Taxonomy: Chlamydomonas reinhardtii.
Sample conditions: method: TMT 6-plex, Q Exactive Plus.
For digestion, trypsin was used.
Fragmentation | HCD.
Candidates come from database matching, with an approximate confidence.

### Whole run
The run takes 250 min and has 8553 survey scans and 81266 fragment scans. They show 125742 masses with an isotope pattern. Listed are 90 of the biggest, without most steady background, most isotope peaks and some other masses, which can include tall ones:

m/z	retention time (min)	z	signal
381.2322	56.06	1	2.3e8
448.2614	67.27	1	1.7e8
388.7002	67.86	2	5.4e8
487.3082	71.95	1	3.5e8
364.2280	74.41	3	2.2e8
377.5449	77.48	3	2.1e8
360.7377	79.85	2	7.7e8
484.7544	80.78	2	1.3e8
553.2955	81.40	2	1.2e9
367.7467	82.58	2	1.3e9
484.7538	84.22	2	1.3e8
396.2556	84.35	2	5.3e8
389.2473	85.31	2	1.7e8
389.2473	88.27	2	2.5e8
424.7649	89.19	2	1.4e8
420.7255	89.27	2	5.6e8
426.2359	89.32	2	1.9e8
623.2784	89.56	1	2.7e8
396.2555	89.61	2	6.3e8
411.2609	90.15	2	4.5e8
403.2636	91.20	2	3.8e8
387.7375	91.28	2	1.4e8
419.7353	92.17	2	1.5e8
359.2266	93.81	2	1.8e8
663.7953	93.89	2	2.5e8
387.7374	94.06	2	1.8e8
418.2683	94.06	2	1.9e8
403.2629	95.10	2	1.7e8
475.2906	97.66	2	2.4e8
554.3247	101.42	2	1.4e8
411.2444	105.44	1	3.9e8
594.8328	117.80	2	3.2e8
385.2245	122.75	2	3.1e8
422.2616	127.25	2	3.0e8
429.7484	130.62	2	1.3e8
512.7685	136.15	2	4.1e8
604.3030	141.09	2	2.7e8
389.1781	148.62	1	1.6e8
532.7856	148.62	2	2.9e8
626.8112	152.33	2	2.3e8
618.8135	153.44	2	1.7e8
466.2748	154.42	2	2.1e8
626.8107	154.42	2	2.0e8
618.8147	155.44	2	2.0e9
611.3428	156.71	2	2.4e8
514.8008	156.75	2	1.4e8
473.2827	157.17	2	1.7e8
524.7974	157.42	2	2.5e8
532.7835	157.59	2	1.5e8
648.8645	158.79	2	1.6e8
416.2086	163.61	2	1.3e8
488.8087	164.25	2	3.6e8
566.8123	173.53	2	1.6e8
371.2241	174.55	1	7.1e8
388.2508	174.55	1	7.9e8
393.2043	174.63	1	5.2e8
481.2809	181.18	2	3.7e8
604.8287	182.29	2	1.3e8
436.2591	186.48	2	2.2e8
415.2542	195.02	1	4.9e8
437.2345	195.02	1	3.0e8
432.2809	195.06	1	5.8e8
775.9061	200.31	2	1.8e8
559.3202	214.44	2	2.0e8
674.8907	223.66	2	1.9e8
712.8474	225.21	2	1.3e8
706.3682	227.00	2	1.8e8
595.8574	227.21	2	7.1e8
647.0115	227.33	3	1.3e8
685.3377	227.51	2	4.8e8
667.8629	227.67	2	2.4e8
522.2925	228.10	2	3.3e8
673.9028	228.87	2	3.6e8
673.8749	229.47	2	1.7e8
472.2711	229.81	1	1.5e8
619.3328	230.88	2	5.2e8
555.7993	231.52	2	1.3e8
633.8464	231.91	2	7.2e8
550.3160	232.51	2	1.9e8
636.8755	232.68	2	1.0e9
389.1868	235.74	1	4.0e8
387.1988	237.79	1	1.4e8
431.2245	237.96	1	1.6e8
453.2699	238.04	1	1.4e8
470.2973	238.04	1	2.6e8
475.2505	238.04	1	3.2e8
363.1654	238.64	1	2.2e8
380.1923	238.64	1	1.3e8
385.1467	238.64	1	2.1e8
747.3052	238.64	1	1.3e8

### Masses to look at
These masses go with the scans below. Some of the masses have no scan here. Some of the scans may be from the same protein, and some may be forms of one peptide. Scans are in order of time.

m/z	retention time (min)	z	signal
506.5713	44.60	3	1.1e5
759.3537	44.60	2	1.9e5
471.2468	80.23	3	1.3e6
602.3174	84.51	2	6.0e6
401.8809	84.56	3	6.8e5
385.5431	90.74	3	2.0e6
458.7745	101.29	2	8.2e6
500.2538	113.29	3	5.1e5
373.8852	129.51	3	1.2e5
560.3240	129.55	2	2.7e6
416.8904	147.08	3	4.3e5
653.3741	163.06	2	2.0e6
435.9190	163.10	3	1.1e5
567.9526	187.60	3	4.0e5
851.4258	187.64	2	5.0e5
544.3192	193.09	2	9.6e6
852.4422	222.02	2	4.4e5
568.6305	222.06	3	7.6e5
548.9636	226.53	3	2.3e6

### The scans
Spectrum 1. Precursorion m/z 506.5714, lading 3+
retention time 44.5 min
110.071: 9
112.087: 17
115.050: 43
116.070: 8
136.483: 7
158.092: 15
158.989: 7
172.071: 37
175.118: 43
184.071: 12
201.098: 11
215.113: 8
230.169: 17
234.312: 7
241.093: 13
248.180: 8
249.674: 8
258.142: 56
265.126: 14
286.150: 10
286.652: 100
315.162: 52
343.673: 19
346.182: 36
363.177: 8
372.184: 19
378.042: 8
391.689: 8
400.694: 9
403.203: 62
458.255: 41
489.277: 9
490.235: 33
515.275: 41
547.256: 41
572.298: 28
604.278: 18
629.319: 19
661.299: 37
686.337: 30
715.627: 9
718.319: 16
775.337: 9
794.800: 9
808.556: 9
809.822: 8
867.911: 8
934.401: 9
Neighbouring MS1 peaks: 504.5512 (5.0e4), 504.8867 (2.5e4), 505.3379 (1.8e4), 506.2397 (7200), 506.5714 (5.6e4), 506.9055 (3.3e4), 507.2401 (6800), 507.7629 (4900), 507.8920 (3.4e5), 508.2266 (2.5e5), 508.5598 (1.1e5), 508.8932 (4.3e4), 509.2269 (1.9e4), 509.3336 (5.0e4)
Explained peaks: 175.12 -> y1, 346.18 -> y4, 403.20 -> y5, 490.24 -> y6, 547.26 -> y7, 604.28 -> y8, 661.30 -> y9, 718.32 -> y10, 775.34 -> y11, 458.26 -> b4, 515.28 -> b5, 572.30 -> b6, 629.32 -> b7, 686.34 -> b8, 158.09 -> y1-NH3, 215.11 -> y2-NH3, 265.13 -> y7-H2O++, 115.05 -> internal GG, 172.07 -> internal GGG, 112.09 -> imm(R-NH3), 230.17 -> whole tag
Hits:
  (tmt)-GGGGGGGGGGGGGGSGGGGR, probability 0.99

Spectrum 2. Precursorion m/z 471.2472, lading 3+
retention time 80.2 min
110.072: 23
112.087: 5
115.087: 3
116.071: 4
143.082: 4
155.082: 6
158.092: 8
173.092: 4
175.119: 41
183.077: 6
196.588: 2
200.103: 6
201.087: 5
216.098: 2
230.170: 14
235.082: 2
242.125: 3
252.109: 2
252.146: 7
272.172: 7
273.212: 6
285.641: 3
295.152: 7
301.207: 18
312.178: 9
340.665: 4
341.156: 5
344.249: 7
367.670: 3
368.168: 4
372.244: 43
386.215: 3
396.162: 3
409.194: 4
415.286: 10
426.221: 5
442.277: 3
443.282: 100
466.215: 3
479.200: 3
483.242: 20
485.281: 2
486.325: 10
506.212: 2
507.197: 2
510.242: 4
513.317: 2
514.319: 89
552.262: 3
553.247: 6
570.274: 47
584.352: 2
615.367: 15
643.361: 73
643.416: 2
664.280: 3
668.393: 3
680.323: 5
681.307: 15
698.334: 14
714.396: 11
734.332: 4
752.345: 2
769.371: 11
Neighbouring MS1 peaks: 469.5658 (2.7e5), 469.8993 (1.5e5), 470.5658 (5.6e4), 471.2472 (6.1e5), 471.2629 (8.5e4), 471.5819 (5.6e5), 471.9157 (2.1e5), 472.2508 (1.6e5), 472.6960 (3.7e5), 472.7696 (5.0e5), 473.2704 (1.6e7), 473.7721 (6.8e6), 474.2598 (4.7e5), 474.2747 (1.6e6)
Explained peaks: 175.12 -> y1, 312.18 -> y2, 426.22 -> y3, 483.24 -> y4, 242.13 -> y4++, 570.27 -> y5, 285.64 -> y5++, 698.33 -> y6, 769.37 -> y7, 301.21 -> b1, 372.24 -> b2, 443.28 -> b3, 514.32 -> b4, 643.36 -> b5, 714.40 -> b6, 158.09 -> y1-NH3, 295.15 -> y2-NH3, 409.19 -> y3-NH3, 466.22 -> y4-NH3, 552.26 -> y5-H2O, 553.25 -> y5-NH3, 680.32 -> y6-H2O, 681.31 -> y6-NH3, 340.67 -> y6-H2O++, 341.16 -> y6-NH3++, 752.35 -> y7-NH3, 273.21 -> a1, 344.25 -> a2, 415.29 -> a3, 486.33 -> a4, 615.37 -> a5, 115.09 -> internal AA-CO, 143.08 -> internal AA, 173.09 -> internal AE-CO, 183.08 -> internal AE-H2O, 200.10 -> internal AQ, 201.09 -> internal AE, 216.10 -> internal QS, 252.11 -> internal NH, 396.16 -> internal SGNH, 110.07 -> imm(H), 112.09 -> imm(R-NH3), 230.17 -> whole tag
Hits:
  (tmt)-AAAAEAQSGNHR, probability 0.99

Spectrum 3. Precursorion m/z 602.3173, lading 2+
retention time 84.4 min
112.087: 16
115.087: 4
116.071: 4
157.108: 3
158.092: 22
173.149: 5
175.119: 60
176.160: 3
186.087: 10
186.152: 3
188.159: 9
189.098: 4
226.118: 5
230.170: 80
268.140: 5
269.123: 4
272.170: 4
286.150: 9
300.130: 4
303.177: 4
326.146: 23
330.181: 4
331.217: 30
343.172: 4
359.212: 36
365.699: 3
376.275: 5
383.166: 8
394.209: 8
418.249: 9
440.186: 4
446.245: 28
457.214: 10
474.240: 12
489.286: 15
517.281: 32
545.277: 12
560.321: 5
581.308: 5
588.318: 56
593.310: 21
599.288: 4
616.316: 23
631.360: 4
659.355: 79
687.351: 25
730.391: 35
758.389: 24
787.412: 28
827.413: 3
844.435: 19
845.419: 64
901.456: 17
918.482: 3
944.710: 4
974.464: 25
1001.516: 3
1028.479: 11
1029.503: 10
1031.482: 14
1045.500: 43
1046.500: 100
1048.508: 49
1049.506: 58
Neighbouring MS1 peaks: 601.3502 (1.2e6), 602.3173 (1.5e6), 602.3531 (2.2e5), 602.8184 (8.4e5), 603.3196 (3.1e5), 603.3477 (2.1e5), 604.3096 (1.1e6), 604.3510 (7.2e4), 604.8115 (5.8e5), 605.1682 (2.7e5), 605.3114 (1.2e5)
Explained peaks: 175.12 -> y1, 303.18 -> y2, 474.24 -> y5, 545.28 -> y6, 616.32 -> y7, 687.35 -> y8, 758.39 -> y9, 845.42 -> y10, 359.21 -> b1, 446.25 -> b2, 517.28 -> b3, 588.32 -> b4, 659.36 -> b5, 730.39 -> b6, 787.41 -> b7, 844.44 -> b8, 901.46 -> b9, 157.11 -> y1-H2O, 158.09 -> y1-NH3, 286.15 -> y2-NH3, 343.17 -> y3-NH3, 457.21 -> y5-NH3, 599.29 -> y7-NH3, 827.41 -> y10-H2O, 331.22 -> a1, 418.25 -> a2, 489.29 -> a3, 560.32 -> a4, 631.36 -> a5, 593.31 -> p-H2O++, 186.09 -> internal GQ, 300.13 -> internal GGGQ, 112.09 -> imm(R-NH3), 230.17 -> whole tag
Hits:
  (tmt)-ESAAAAGGGQR, probability 0.99

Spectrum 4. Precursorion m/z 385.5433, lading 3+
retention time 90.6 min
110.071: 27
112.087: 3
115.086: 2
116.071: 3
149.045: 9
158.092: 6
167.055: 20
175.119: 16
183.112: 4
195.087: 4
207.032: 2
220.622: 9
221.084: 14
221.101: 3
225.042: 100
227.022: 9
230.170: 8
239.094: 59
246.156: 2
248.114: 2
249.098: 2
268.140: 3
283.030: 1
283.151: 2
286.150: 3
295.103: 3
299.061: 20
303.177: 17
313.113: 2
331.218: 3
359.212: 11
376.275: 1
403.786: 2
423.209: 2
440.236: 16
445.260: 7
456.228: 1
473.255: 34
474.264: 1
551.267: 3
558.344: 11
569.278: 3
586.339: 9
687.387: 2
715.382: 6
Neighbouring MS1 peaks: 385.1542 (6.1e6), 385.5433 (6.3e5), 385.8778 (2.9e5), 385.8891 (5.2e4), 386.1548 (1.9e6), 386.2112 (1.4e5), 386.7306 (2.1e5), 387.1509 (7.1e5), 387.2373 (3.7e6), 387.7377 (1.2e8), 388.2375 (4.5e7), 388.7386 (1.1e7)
Explained peaks: 175.12 -> y1, 246.16 -> y2, 303.18 -> y3, 440.24 -> y4, 220.62 -> y4++, 569.28 -> y5, 359.21 -> b1, 473.26 -> b2, 586.34 -> b3, 715.38 -> b4, 158.09 -> y1-NH3, 286.15 -> y3-NH3, 423.21 -> y4-NH3, 551.27 -> y5-H2O, 456.23 -> b2-NH3, 331.22 -> a1, 445.26 -> a2, 558.34 -> a3, 687.39 -> a4, 110.07 -> imm(H), 112.09 -> imm(R-NH3), 230.17 -> whole tag
Hits:
  (tmt)-ENLEHGAR, probability 0.98

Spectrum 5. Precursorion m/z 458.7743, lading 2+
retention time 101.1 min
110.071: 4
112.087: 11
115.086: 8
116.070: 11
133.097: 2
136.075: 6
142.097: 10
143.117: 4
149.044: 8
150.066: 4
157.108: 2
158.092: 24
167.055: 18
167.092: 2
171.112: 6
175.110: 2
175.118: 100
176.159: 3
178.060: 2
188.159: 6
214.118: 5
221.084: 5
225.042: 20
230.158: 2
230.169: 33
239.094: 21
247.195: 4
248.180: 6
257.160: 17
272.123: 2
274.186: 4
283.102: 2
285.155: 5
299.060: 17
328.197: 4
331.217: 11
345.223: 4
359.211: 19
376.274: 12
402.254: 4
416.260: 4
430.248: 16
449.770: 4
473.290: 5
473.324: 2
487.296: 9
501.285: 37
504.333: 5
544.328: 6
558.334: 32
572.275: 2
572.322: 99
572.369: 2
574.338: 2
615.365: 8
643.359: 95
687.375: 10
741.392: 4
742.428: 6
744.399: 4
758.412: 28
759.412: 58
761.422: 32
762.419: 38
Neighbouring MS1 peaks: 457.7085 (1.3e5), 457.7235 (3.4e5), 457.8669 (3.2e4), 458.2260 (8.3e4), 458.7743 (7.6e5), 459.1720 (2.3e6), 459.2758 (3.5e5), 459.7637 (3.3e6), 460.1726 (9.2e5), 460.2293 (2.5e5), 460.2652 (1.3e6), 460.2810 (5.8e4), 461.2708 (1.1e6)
Explained peaks: 175.12 -> y1, 274.19 -> y2, 345.22 -> y3, 416.26 -> y4, 487.30 -> y5, 558.33 -> y6, 359.21 -> b1, 430.25 -> b2, 501.29 -> b3, 572.32 -> b4, 643.36 -> b5, 742.43 -> b6, 157.11 -> y1-H2O, 158.09 -> y1-NH3, 257.16 -> y2-NH3, 328.20 -> y3-NH3, 331.22 -> a1, 402.25 -> a2, 473.29 -> a3, 544.33 -> a4, 615.37 -> a5, 449.77 -> p-H2O++, 143.12 -> internal AV-CO, 171.11 -> internal AV, 214.12 -> internal AAA, 285.16 -> internal AAAA, 112.09 -> imm(R-NH3), 230.17 -> whole tag
Hits:
  (tmt)-EAAAAVR, probability 0.99

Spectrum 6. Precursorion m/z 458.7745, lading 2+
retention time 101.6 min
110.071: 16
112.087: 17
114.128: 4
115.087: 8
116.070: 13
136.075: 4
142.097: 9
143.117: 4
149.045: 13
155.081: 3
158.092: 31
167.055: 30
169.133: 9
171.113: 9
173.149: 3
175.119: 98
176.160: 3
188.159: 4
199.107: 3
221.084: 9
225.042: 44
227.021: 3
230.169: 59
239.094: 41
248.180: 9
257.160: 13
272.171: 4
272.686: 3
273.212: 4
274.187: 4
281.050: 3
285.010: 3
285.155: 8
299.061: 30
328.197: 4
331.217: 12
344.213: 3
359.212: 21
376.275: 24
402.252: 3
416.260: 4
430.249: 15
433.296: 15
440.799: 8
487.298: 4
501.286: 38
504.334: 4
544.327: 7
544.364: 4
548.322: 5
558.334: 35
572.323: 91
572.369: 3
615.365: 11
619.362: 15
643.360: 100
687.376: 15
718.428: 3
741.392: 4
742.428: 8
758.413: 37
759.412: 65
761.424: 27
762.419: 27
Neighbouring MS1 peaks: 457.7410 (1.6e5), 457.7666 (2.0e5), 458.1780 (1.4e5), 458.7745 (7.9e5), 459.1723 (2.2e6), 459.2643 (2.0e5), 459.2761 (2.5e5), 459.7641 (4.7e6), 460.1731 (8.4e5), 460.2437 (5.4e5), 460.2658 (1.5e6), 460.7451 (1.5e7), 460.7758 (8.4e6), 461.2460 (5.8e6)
Same precursor as scan 5. Recurring here: that scan's b4, b5, b6, y1, y2, y4, y5 and y6.
Explained peaks: 175.12 -> y1, 274.19 -> y2, 416.26 -> y4, 487.30 -> y5, 558.33 -> y6, 359.21 -> b1, 430.25 -> b2, 501.29 -> b3, 572.32 -> b4, 643.36 -> b5, 742.43 -> b6, 158.09 -> y1-NH3, 257.16 -> y2-NH3, 328.20 -> y3-NH3, 331.22 -> a1, 402.25 -> a2, 544.33 -> a4, 615.37 -> a5, 143.12 -> internal AV-CO, 171.11 -> internal AV, 285.16 -> internal AAAA, 112.09 -> imm(R-NH3), 230.17 -> whole tag
Hits:
  (tmt)-EAAAAVR, probability 0.98

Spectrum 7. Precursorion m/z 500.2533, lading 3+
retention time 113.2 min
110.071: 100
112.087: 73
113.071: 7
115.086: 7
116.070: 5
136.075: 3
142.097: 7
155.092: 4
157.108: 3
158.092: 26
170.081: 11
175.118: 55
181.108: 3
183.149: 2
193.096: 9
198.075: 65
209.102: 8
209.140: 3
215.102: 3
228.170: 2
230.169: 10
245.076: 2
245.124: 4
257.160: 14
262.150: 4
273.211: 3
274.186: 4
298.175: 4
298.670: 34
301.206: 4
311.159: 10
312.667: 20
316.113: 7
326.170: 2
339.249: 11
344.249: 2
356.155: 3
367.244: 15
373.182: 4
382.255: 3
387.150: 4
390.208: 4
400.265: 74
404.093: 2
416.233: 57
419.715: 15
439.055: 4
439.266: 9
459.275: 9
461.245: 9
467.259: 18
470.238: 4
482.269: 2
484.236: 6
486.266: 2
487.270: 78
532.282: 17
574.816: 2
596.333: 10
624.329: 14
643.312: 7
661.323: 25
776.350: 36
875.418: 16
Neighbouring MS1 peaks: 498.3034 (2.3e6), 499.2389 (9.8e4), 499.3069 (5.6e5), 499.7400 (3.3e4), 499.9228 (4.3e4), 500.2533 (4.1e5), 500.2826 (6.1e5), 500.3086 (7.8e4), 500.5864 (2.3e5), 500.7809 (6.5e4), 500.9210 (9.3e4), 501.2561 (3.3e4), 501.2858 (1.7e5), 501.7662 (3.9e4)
Explained peaks: 175.12 -> y1, 262.15 -> y2, 390.21 -> y3, 461.25 -> y4, 532.28 -> y5, 661.32 -> y6, 776.35 -> y7, 875.42 -> y8, 301.21 -> b1, 416.23 -> b2, 487.27 -> b3, 624.33 -> b4, 312.67 -> b4++, 419.72 -> b6++, 484.24 -> b7++, 157.11 -> y1-H2O, 158.09 -> y1-NH3, 245.12 -> y2-NH3, 373.18 -> y3-NH3, 643.31 -> y6-H2O, 273.21 -> a1, 459.28 -> a3, 596.33 -> a4, 181.11 -> internal AH-CO, 209.10 -> internal AH, 215.10 -> internal VD, 245.08 -> internal DE, 316.11 -> internal DEA, 387.15 -> internal DEAA, 110.07 -> imm(H), 112.09 -> imm(R-NH3), 230.17 -> whole tag
Hits:
  (tmt)-ADAHVDEAAQSR, probability 0.99

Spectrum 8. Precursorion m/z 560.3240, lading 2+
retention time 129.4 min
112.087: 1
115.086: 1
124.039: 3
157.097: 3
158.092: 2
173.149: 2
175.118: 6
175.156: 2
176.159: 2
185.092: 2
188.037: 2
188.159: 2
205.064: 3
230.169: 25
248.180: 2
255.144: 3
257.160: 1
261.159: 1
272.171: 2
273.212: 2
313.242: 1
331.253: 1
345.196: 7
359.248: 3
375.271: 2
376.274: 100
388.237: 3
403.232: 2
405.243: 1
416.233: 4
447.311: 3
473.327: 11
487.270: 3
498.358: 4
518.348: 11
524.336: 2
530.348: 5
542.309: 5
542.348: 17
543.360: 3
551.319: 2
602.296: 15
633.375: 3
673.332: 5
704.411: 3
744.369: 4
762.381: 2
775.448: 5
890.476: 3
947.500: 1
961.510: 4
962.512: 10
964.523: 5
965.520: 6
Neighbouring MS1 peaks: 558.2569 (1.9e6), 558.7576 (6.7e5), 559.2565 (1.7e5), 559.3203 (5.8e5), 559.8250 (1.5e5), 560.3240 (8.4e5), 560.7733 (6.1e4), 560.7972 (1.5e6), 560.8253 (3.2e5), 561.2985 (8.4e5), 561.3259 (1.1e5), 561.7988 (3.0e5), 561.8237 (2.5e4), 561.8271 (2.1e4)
Explained peaks: 376.27 -> y1, 447.31 -> y2, 518.35 -> y3, 633.38 -> y4, 704.41 -> y5, 775.45 -> y6, 345.20 -> b1, 416.23 -> b2, 487.27 -> b3, 602.30 -> b4, 673.33 -> b5, 744.37 -> b6, 359.25 -> y1-NH3, 388.24 -> a2, 551.32 -> p-H2O++, 230.17 -> whole tag
Hits:
  (tmt)-DAADAAK(tmt), probability 0.99

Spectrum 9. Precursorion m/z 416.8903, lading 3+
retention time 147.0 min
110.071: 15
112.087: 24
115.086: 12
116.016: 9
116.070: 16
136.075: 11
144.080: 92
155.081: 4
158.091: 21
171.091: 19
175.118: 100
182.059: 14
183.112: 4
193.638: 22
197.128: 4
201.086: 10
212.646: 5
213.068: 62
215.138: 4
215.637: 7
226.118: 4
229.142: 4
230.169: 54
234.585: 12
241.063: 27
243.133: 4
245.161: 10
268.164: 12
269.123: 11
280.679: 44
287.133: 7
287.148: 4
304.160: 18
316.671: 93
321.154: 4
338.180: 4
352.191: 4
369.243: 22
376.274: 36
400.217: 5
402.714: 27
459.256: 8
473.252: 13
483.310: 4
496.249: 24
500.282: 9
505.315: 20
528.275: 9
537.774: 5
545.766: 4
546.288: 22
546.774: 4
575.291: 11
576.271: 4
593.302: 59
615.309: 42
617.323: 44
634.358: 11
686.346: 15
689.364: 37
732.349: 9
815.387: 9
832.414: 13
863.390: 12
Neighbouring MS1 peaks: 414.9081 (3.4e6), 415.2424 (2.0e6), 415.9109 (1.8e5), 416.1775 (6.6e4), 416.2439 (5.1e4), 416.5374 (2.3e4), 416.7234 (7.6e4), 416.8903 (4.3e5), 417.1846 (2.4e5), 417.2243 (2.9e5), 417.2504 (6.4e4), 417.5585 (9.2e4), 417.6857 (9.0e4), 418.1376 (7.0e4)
Explained peaks: 175.12 -> y1, 304.16 -> y2, 546.29 -> y4, 617.32 -> y5, 732.35 -> y6, 863.39 -> y7, 193.64 -> b1++, 316.67 -> b3++, 352.19 -> b4++, 832.41 -> b5, 473.25 -> b6++, 537.77 -> b7++, 158.09 -> y1-NH3, 287.13 -> y2-NH3, 400.22 -> y3-NH3, 528.28 -> y4-H2O, 500.28 -> b2-NH3, 615.31 -> b3-NH3, 686.35 -> b4-NH3, 815.39 -> b5-NH3, 112.09 -> imm(R-NH3), 230.17 -> whole tag
Hits:
  (tmt)-RMDAELER, probability 0.99

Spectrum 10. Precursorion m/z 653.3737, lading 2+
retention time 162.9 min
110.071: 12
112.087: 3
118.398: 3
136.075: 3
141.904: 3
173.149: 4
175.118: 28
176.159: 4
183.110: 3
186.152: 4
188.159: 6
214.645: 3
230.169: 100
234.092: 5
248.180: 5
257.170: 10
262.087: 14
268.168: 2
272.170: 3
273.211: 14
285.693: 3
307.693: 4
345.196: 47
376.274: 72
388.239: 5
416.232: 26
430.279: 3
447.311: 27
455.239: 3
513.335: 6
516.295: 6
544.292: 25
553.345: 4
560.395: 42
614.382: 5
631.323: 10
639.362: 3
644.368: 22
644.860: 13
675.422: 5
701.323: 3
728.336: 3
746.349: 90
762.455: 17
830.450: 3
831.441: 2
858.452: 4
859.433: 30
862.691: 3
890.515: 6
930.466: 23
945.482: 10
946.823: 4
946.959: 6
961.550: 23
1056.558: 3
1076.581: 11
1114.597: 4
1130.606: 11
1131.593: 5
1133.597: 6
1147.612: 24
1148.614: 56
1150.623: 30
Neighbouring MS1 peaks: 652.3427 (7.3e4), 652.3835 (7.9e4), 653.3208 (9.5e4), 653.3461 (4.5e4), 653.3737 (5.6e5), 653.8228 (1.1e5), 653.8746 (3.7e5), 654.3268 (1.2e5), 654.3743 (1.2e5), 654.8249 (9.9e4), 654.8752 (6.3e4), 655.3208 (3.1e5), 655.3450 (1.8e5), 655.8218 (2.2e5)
Explained peaks: 376.27 -> y1, 447.31 -> y2, 560.40 -> y3, 675.42 -> y4, 762.46 -> y5, 890.52 -> y6, 961.55 -> y7, 345.20 -> b1, 416.23 -> b2, 544.29 -> b3, 631.32 -> b4, 746.35 -> b5, 859.43 -> b6, 930.47 -> b7, 728.34 -> b5-H2O, 388.24 -> a2, 516.30 -> a3, 831.44 -> a6, 644.37 -> p-H2O++, 644.86 -> p-NH3++, 230.17 -> whole tag
Hits:
  (tmt)-DAQSDIAK(tmt), probability 0.99

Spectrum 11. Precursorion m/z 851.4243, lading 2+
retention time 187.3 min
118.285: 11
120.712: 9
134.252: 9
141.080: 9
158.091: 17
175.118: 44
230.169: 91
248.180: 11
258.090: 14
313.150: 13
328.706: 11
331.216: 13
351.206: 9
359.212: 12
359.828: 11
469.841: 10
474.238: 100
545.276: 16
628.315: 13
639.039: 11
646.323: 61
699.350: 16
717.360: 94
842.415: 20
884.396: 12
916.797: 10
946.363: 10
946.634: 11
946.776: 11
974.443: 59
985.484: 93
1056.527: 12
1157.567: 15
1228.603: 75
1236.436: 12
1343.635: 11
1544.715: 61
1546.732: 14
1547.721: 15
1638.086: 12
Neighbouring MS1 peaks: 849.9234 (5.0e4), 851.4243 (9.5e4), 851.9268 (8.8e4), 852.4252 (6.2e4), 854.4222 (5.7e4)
Explained peaks: 175.12 -> y1, 985.48 -> y9, 1056.53 -> y10, 1157.57 -> y11, 1228.60 -> y12, 1343.64 -> y13, 359.21 -> b1, 474.24 -> b2, 545.28 -> b3, 646.32 -> b4, 717.36 -> b5, 974.44 -> b7, 158.09 -> y1-NH3, 628.32 -> b4-H2O, 699.35 -> b5-H2O, 331.22 -> a1, 842.42 -> p-H2O++, 258.09 -> internal PC(cam), 313.15 -> internal PSQ, 230.17 -> whole tag
Hits:
  (tmt)-EDATAPC(cam)PSQLGAR, probability 0.99

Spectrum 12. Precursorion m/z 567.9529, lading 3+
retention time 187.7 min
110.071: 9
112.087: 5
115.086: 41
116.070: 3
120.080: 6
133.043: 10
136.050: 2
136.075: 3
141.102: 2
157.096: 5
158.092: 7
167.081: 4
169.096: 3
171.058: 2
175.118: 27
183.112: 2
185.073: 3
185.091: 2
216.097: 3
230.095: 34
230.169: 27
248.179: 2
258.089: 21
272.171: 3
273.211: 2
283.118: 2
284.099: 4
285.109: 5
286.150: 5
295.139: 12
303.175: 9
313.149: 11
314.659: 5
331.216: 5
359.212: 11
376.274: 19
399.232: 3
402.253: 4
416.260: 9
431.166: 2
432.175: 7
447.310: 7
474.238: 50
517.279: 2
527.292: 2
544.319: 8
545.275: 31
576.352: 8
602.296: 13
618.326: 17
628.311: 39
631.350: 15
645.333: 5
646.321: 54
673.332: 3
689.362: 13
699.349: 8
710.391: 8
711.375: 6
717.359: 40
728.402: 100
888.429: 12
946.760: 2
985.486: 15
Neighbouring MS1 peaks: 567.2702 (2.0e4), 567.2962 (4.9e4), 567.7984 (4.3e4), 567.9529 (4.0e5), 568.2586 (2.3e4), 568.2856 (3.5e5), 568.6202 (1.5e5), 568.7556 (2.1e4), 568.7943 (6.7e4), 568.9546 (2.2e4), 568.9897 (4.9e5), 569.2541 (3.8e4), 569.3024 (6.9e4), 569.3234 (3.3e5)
The same neutral mass as scan 11, in a different charge state and at about the same time. Recurring here: scan 11's b1, b2, b3, b4, b5, y1 and y9.
Explained peaks: 175.12 -> y1, 303.18 -> y3, 416.26 -> y4, 544.32 -> y5, 631.35 -> y6, 728.40 -> y7, 888.43 -> y8, 985.49 -> y9, 359.21 -> b1, 474.24 -> b2, 545.28 -> b3, 646.32 -> b4, 717.36 -> b5, 158.09 -> y1-NH3, 286.15 -> y3-NH3, 399.23 -> y4-NH3, 527.29 -> y5-NH3, 710.39 -> y7-H2O, 711.38 -> y7-NH3, 628.31 -> b4-H2O, 699.35 -> b5-H2O, 331.22 -> a1, 517.28 -> a3, 618.33 -> a4, 689.36 -> a5, 141.10 -> internal AP-CO, 157.10 -> internal PS-CO, 167.08 -> internal PS-H2O, 169.10 -> internal AP, 185.09 -> internal PS, 216.10 -> internal SQ, 230.10 -> internal PC(cam)-CO, 258.09 -> internal PC(cam), 295.14 -> internal PSQ-H2O, 313.15 -> internal PSQ, 112.09 -> imm(R-NH3), 133.04 -> imm(C(cam)), 230.17 -> whole tag
Hits:
  (tmt)-EDATAPC(cam)PSQLGAR, probability 0.99

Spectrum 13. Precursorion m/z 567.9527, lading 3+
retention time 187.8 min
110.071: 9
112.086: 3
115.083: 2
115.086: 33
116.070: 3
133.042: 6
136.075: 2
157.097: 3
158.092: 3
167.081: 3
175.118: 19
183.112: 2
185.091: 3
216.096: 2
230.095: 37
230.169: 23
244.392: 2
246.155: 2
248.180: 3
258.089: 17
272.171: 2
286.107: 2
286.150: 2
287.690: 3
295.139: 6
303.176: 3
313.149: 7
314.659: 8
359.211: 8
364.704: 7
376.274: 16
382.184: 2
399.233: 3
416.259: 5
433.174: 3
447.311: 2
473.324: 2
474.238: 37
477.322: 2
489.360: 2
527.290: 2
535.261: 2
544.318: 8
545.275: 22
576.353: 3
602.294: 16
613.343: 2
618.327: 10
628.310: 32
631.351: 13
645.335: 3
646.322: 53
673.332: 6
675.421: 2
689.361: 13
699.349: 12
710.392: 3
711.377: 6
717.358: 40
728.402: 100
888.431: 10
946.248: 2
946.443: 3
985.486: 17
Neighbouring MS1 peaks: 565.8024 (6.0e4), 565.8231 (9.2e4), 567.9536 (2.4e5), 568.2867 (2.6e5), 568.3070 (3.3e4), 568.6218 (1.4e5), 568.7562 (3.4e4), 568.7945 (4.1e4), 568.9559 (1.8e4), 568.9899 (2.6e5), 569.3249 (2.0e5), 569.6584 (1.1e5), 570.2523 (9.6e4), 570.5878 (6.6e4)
Same precursor as scan 12 and at about the same time. Shared peaks include that scan's y1, y3, y4, y5, y6, y7, y8 and y9.
Explained peaks: 175.12 -> y1, 246.16 -> y2, 303.18 -> y3, 416.26 -> y4, 544.32 -> y5, 631.35 -> y6, 728.40 -> y7, 364.70 -> y7++, 888.43 -> y8, 985.49 -> y9, 359.21 -> b1, 474.24 -> b2, 545.28 -> b3, 646.32 -> b4, 717.36 -> b5, 158.09 -> y1-NH3, 286.15 -> y3-NH3, 399.23 -> y4-NH3, 527.29 -> y5-NH3, 613.34 -> y6-H2O, 710.39 -> y7-H2O, 711.38 -> y7-NH3, 628.31 -> b4-H2O, 699.35 -> b5-H2O, 618.33 -> a4, 689.36 -> a5, 157.10 -> internal PS-CO, 167.08 -> internal PS-H2O, 185.09 -> internal PS, 216.10 -> internal SQ, 230.10 -> internal PC(cam)-CO, 258.09 -> internal PC(cam), 295.14 -> internal PSQ-H2O, 313.15 -> internal PSQ, 112.09 -> imm(R-NH3), 133.04 -> imm(C(cam)), 230.17 -> whole tag
Hits:
  (tmt)-EDATAPC(cam)PSQLGAR, probability 0.99

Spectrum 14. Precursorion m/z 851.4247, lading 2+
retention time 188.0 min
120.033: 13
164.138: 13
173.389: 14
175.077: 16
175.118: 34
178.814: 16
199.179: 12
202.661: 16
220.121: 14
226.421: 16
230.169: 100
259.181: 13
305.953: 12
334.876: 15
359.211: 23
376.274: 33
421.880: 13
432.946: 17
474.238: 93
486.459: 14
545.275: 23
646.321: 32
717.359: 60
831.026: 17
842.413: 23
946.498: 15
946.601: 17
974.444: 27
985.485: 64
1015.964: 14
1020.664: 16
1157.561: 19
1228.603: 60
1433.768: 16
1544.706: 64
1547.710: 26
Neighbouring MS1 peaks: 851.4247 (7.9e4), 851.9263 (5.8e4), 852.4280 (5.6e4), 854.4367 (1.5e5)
The same precursor as scan 11. Recurring here: scan 11's b3, b4, b5, b7, y1, y9, y11 and y12.
Explained peaks: 175.12 -> y1, 985.49 -> y9, 1157.56 -> y11, 1228.60 -> y12, 359.21 -> b1, 474.24 -> b2, 545.28 -> b3, 646.32 -> b4, 717.36 -> b5, 974.44 -> b7, 842.41 -> p-H2O++, 230.17 -> whole tag
Hits:
  (tmt)-EDATAPC(cam)PSQLGAR, probability 0.99

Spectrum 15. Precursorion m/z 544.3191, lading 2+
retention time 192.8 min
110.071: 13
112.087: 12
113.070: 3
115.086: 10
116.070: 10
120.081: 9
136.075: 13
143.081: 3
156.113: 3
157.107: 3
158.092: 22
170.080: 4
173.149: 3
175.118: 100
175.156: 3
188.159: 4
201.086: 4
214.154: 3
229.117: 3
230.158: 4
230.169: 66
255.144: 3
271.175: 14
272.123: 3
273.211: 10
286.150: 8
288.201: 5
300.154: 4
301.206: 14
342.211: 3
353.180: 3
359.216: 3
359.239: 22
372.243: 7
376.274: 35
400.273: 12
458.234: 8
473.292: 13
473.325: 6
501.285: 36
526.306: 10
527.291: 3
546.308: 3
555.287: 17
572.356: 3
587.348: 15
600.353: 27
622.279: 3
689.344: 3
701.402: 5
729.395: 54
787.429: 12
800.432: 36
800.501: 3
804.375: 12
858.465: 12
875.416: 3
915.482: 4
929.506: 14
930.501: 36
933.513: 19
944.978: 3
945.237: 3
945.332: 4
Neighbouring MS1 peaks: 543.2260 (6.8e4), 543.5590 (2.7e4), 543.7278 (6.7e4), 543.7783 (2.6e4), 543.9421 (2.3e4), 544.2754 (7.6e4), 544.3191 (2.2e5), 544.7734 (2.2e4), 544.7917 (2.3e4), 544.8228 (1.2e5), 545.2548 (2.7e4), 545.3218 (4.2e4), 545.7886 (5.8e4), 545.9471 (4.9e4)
Explained peaks: 175.12 -> y1, 288.20 -> y2, 359.24 -> y3, 587.35 -> y5, 787.43 -> y7, 301.21 -> b1, 372.24 -> b2, 501.29 -> b3, 600.35 -> b4, 729.40 -> b5, 800.43 -> b6, 157.11 -> y1-H2O, 158.09 -> y1-NH3, 271.18 -> y2-NH3, 342.21 -> y3-NH3, 273.21 -> a1, 473.29 -> a3, 572.36 -> a4, 701.40 -> a5, 201.09 -> internal AE, 229.12 -> internal EV, 300.15 -> internal AEV, 112.09 -> imm(R-NH3), 230.17 -> whole tag
Hits:
  (tmt)-AAEVEALR, probability 0.99

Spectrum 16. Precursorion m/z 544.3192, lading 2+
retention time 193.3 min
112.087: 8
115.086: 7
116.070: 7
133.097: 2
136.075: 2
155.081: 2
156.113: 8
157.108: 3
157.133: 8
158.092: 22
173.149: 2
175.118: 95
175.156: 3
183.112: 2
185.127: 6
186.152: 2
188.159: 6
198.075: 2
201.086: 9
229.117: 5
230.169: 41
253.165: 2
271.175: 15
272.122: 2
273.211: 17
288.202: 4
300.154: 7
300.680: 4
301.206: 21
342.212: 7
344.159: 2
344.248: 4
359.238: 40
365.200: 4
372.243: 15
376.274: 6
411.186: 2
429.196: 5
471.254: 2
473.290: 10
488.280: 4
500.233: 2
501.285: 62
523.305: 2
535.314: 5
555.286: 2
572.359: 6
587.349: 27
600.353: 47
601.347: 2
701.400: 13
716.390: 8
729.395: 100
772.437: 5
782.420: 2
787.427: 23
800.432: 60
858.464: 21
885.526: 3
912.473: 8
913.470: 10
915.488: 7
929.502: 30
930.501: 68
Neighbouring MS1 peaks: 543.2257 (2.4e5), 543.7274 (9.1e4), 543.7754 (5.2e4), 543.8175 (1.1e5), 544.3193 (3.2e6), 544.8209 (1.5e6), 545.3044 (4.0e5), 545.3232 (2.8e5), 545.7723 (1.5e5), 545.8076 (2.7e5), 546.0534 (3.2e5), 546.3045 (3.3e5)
The same precursor as scan 15. Recurring here: scan 15's b4, b5, b6, y1, y2, y3, y5 and y7.
Explained peaks: 175.12 -> y1, 288.20 -> y2, 359.24 -> y3, 488.28 -> y4, 587.35 -> y5, 716.39 -> y6, 787.43 -> y7, 301.21 -> b1, 372.24 -> b2, 501.29 -> b3, 600.35 -> b4, 729.40 -> b5, 800.43 -> b6, 157.11 -> y1-H2O, 158.09 -> y1-NH3, 271.18 -> y2-NH3, 342.21 -> y3-NH3, 471.25 -> y4-NH3, 782.42 -> b6-H2O, 273.21 -> a1, 344.25 -> a2, 473.29 -> a3, 572.36 -> a4, 701.40 -> a5, 772.44 -> a6, 535.31 -> p-H2O++, 157.13 -> internal AL-CO, 185.13 -> internal AL, 201.09 -> internal AE, 229.12 -> internal EV, 300.15 -> internal AEV, 429.20 -> internal AEVE, 112.09 -> imm(R-NH3), 230.17 -> whole tag
Hits:
  (tmt)-AAEVEALR, probability 0.99

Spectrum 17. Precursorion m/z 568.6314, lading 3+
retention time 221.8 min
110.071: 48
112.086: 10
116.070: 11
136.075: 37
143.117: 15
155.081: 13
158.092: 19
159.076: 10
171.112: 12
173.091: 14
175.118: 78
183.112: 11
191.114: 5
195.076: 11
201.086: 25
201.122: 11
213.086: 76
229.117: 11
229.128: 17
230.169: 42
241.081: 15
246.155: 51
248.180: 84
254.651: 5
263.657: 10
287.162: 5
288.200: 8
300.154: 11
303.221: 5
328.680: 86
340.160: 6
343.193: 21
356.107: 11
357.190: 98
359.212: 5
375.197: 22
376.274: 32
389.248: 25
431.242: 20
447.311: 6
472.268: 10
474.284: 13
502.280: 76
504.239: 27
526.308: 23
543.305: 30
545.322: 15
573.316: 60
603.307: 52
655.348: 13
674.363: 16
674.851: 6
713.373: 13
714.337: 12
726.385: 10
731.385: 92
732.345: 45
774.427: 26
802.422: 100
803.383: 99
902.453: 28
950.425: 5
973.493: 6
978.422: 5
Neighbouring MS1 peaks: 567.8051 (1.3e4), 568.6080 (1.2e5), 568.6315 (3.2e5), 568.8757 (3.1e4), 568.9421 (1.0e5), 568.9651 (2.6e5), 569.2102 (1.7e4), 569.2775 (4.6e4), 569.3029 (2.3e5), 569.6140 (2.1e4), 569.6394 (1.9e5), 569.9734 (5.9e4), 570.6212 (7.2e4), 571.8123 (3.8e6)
Explained peaks: 175.12 -> y1, 246.16 -> y2, 375.20 -> y3, 504.24 -> y4, 603.31 -> y5, 732.35 -> y6, 803.38 -> y7, 902.45 -> y8, 973.49 -> y9, 431.24 -> b3, 502.28 -> b4, 573.32 -> b5, 674.36 -> b6, 731.39 -> b7, 802.42 -> b8, 158.09 -> y1-NH3, 229.13 -> y2-NH3, 357.19 -> y3-H2O, 714.34 -> y6-H2O, 713.37 -> b7-H2O, 474.28 -> a4, 545.32 -> a5, 774.43 -> a8, 143.12 -> internal AV-CO, 155.08 -> internal AT-H2O, 159.08 -> internal TG, 171.11 -> internal AV, 173.09 -> internal AT, 201.09 -> internal AE, 201.12 -> internal EV-CO, 229.12 -> internal EV, 300.15 -> internal VAE, 112.09 -> imm(R-NH3), 230.17 -> whole tag
Hits:
  (tmt)-GSGAATGAVAEVEEAR, probability 0.99

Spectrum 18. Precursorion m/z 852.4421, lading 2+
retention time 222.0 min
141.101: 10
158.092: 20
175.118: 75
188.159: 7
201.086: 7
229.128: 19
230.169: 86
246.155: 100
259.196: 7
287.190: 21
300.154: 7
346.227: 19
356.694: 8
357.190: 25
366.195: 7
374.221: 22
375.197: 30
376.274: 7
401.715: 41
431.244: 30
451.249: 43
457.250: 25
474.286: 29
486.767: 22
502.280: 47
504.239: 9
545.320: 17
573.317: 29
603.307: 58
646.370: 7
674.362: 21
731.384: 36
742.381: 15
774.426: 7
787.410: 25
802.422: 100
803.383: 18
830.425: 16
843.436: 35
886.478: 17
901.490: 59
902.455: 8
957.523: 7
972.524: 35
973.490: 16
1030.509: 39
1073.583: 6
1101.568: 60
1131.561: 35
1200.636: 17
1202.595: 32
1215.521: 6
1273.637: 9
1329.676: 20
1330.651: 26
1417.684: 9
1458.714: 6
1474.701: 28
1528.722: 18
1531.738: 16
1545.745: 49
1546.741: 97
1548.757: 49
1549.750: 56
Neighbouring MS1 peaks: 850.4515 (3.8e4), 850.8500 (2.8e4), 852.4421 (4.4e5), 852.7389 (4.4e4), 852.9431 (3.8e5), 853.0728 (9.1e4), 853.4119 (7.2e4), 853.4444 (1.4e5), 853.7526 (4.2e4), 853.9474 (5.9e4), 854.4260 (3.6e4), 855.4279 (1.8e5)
The same neutral mass as scan 17, at another charge and at about the same time. Recurring here: scan 17's y1, y2, y3, y4, y5, y7, y8 and y9.
Explained peaks: 175.12 -> y1, 246.16 -> y2, 375.20 -> y3, 504.24 -> y4, 603.31 -> y5, 803.38 -> y7, 902.46 -> y8, 973.49 -> y9, 1030.51 -> y10, 1131.56 -> y11, 1202.60 -> y12, 1273.64 -> y13, 1330.65 -> y14, 1417.68 -> y15, 287.19 -> b1, 374.22 -> b2, 431.24 -> b3, 502.28 -> b4, 573.32 -> b5, 674.36 -> b6, 731.38 -> b7, 802.42 -> b8, 901.49 -> b9, 972.52 -> b10, 1101.57 -> b11, 1200.64 -> b12, 1329.68 -> b13, 1458.71 -> b14, 158.09 -> y1-NH3, 229.13 -> y2-NH3, 357.19 -> y3-H2O, 259.20 -> a1, 346.23 -> a2, 474.29 -> a4, 545.32 -> a5, 646.37 -> a6, 774.43 -> a8, 843.44 -> p-H2O++, 201.09 -> internal AE, 300.15 -> internal VAE, 230.17 -> whole tag
Hits:
  (tmt)-GSGAATGAVAEVEEAR, probability 0.99

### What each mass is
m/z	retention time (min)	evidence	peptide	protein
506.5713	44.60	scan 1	(tmt)-GGGGGGGGGGGGGGSGGGGR	Uncharacterized protein (A0A2K3CT47)
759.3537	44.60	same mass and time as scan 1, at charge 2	(tmt)-GGGGGGGGGGGGGGSGGGGR	Uncharacterized protein (A0A2K3CT47)
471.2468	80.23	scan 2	(tmt)-AAAAEAQSGNHR	Uncharacterized protein (A0A2K3CT47)
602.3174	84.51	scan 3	(tmt)-ESAAAAGGGQR	Uncharacterized protein (A0A2K3CT47)
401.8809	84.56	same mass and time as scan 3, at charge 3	(tmt)-ESAAAAGGGQR	Uncharacterized protein (A0A2K3CT47)
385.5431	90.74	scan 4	(tmt)-ENLEHGAR	Uncharacterized protein (A0A2K3CT47)
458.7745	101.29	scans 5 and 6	(tmt)-EAAAAVR	Uncharacterized protein (A0A2K3CT47)
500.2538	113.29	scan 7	(tmt)-ADAHVDEAAQSR	Uncharacterized protein (A0A2K3CT47)
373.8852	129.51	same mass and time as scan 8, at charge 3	(tmt)-DAADAAK(tmt)	Uncharacterized protein (A0A2K3CT47)
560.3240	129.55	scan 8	(tmt)-DAADAAK(tmt)	Uncharacterized protein (A0A2K3CT47)
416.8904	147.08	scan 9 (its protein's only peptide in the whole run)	(tmt)-RMDAELER	Uncharacterized protein (A0A2K3DPR9) (rests on one peptide)
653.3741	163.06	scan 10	(tmt)-DAQSDIAK(tmt)	Uncharacterized protein (A0A2K3CT47)
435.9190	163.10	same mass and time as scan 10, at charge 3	(tmt)-DAQSDIAK(tmt)	Uncharacterized protein (A0A2K3CT47)
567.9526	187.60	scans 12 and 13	(tmt)-EDATAPC(cam)PSQLGAR	Uncharacterized protein (A0A2K3CT47)
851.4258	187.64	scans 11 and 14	(tmt)-EDATAPC(cam)PSQLGAR	Uncharacterized protein (A0A2K3CT47)
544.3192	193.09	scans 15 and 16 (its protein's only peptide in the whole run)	(tmt)-AAEVEALR	EF-hand domain-containing protein (A0A2K3E8C8) (rests on one peptide)
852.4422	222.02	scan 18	(tmt)-GSGAATGAVAEVEEAR	Uncharacterized protein (A0A2K3CT47)
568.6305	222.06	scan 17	(tmt)-GSGAATGAVAEVEEAR	Uncharacterized protein (A0A2K3CT47)
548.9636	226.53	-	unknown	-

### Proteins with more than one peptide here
- Scans 1, 2, 3, 4, 5, 6, 7, 8, 10, 11, 12, 13, 14, 17 and 18: 10 peptides of Uncharacterized protein (CHLRE_16g654800v5, A0A2K3CT47). These scans cover residues 334-353, 1796-1807, 2103-2116, 2235-2241, 2431-2442, 2487-2497, 2624-2630, 2648-2655, 2685-2692 and 2862-2877 of its 3392 residues.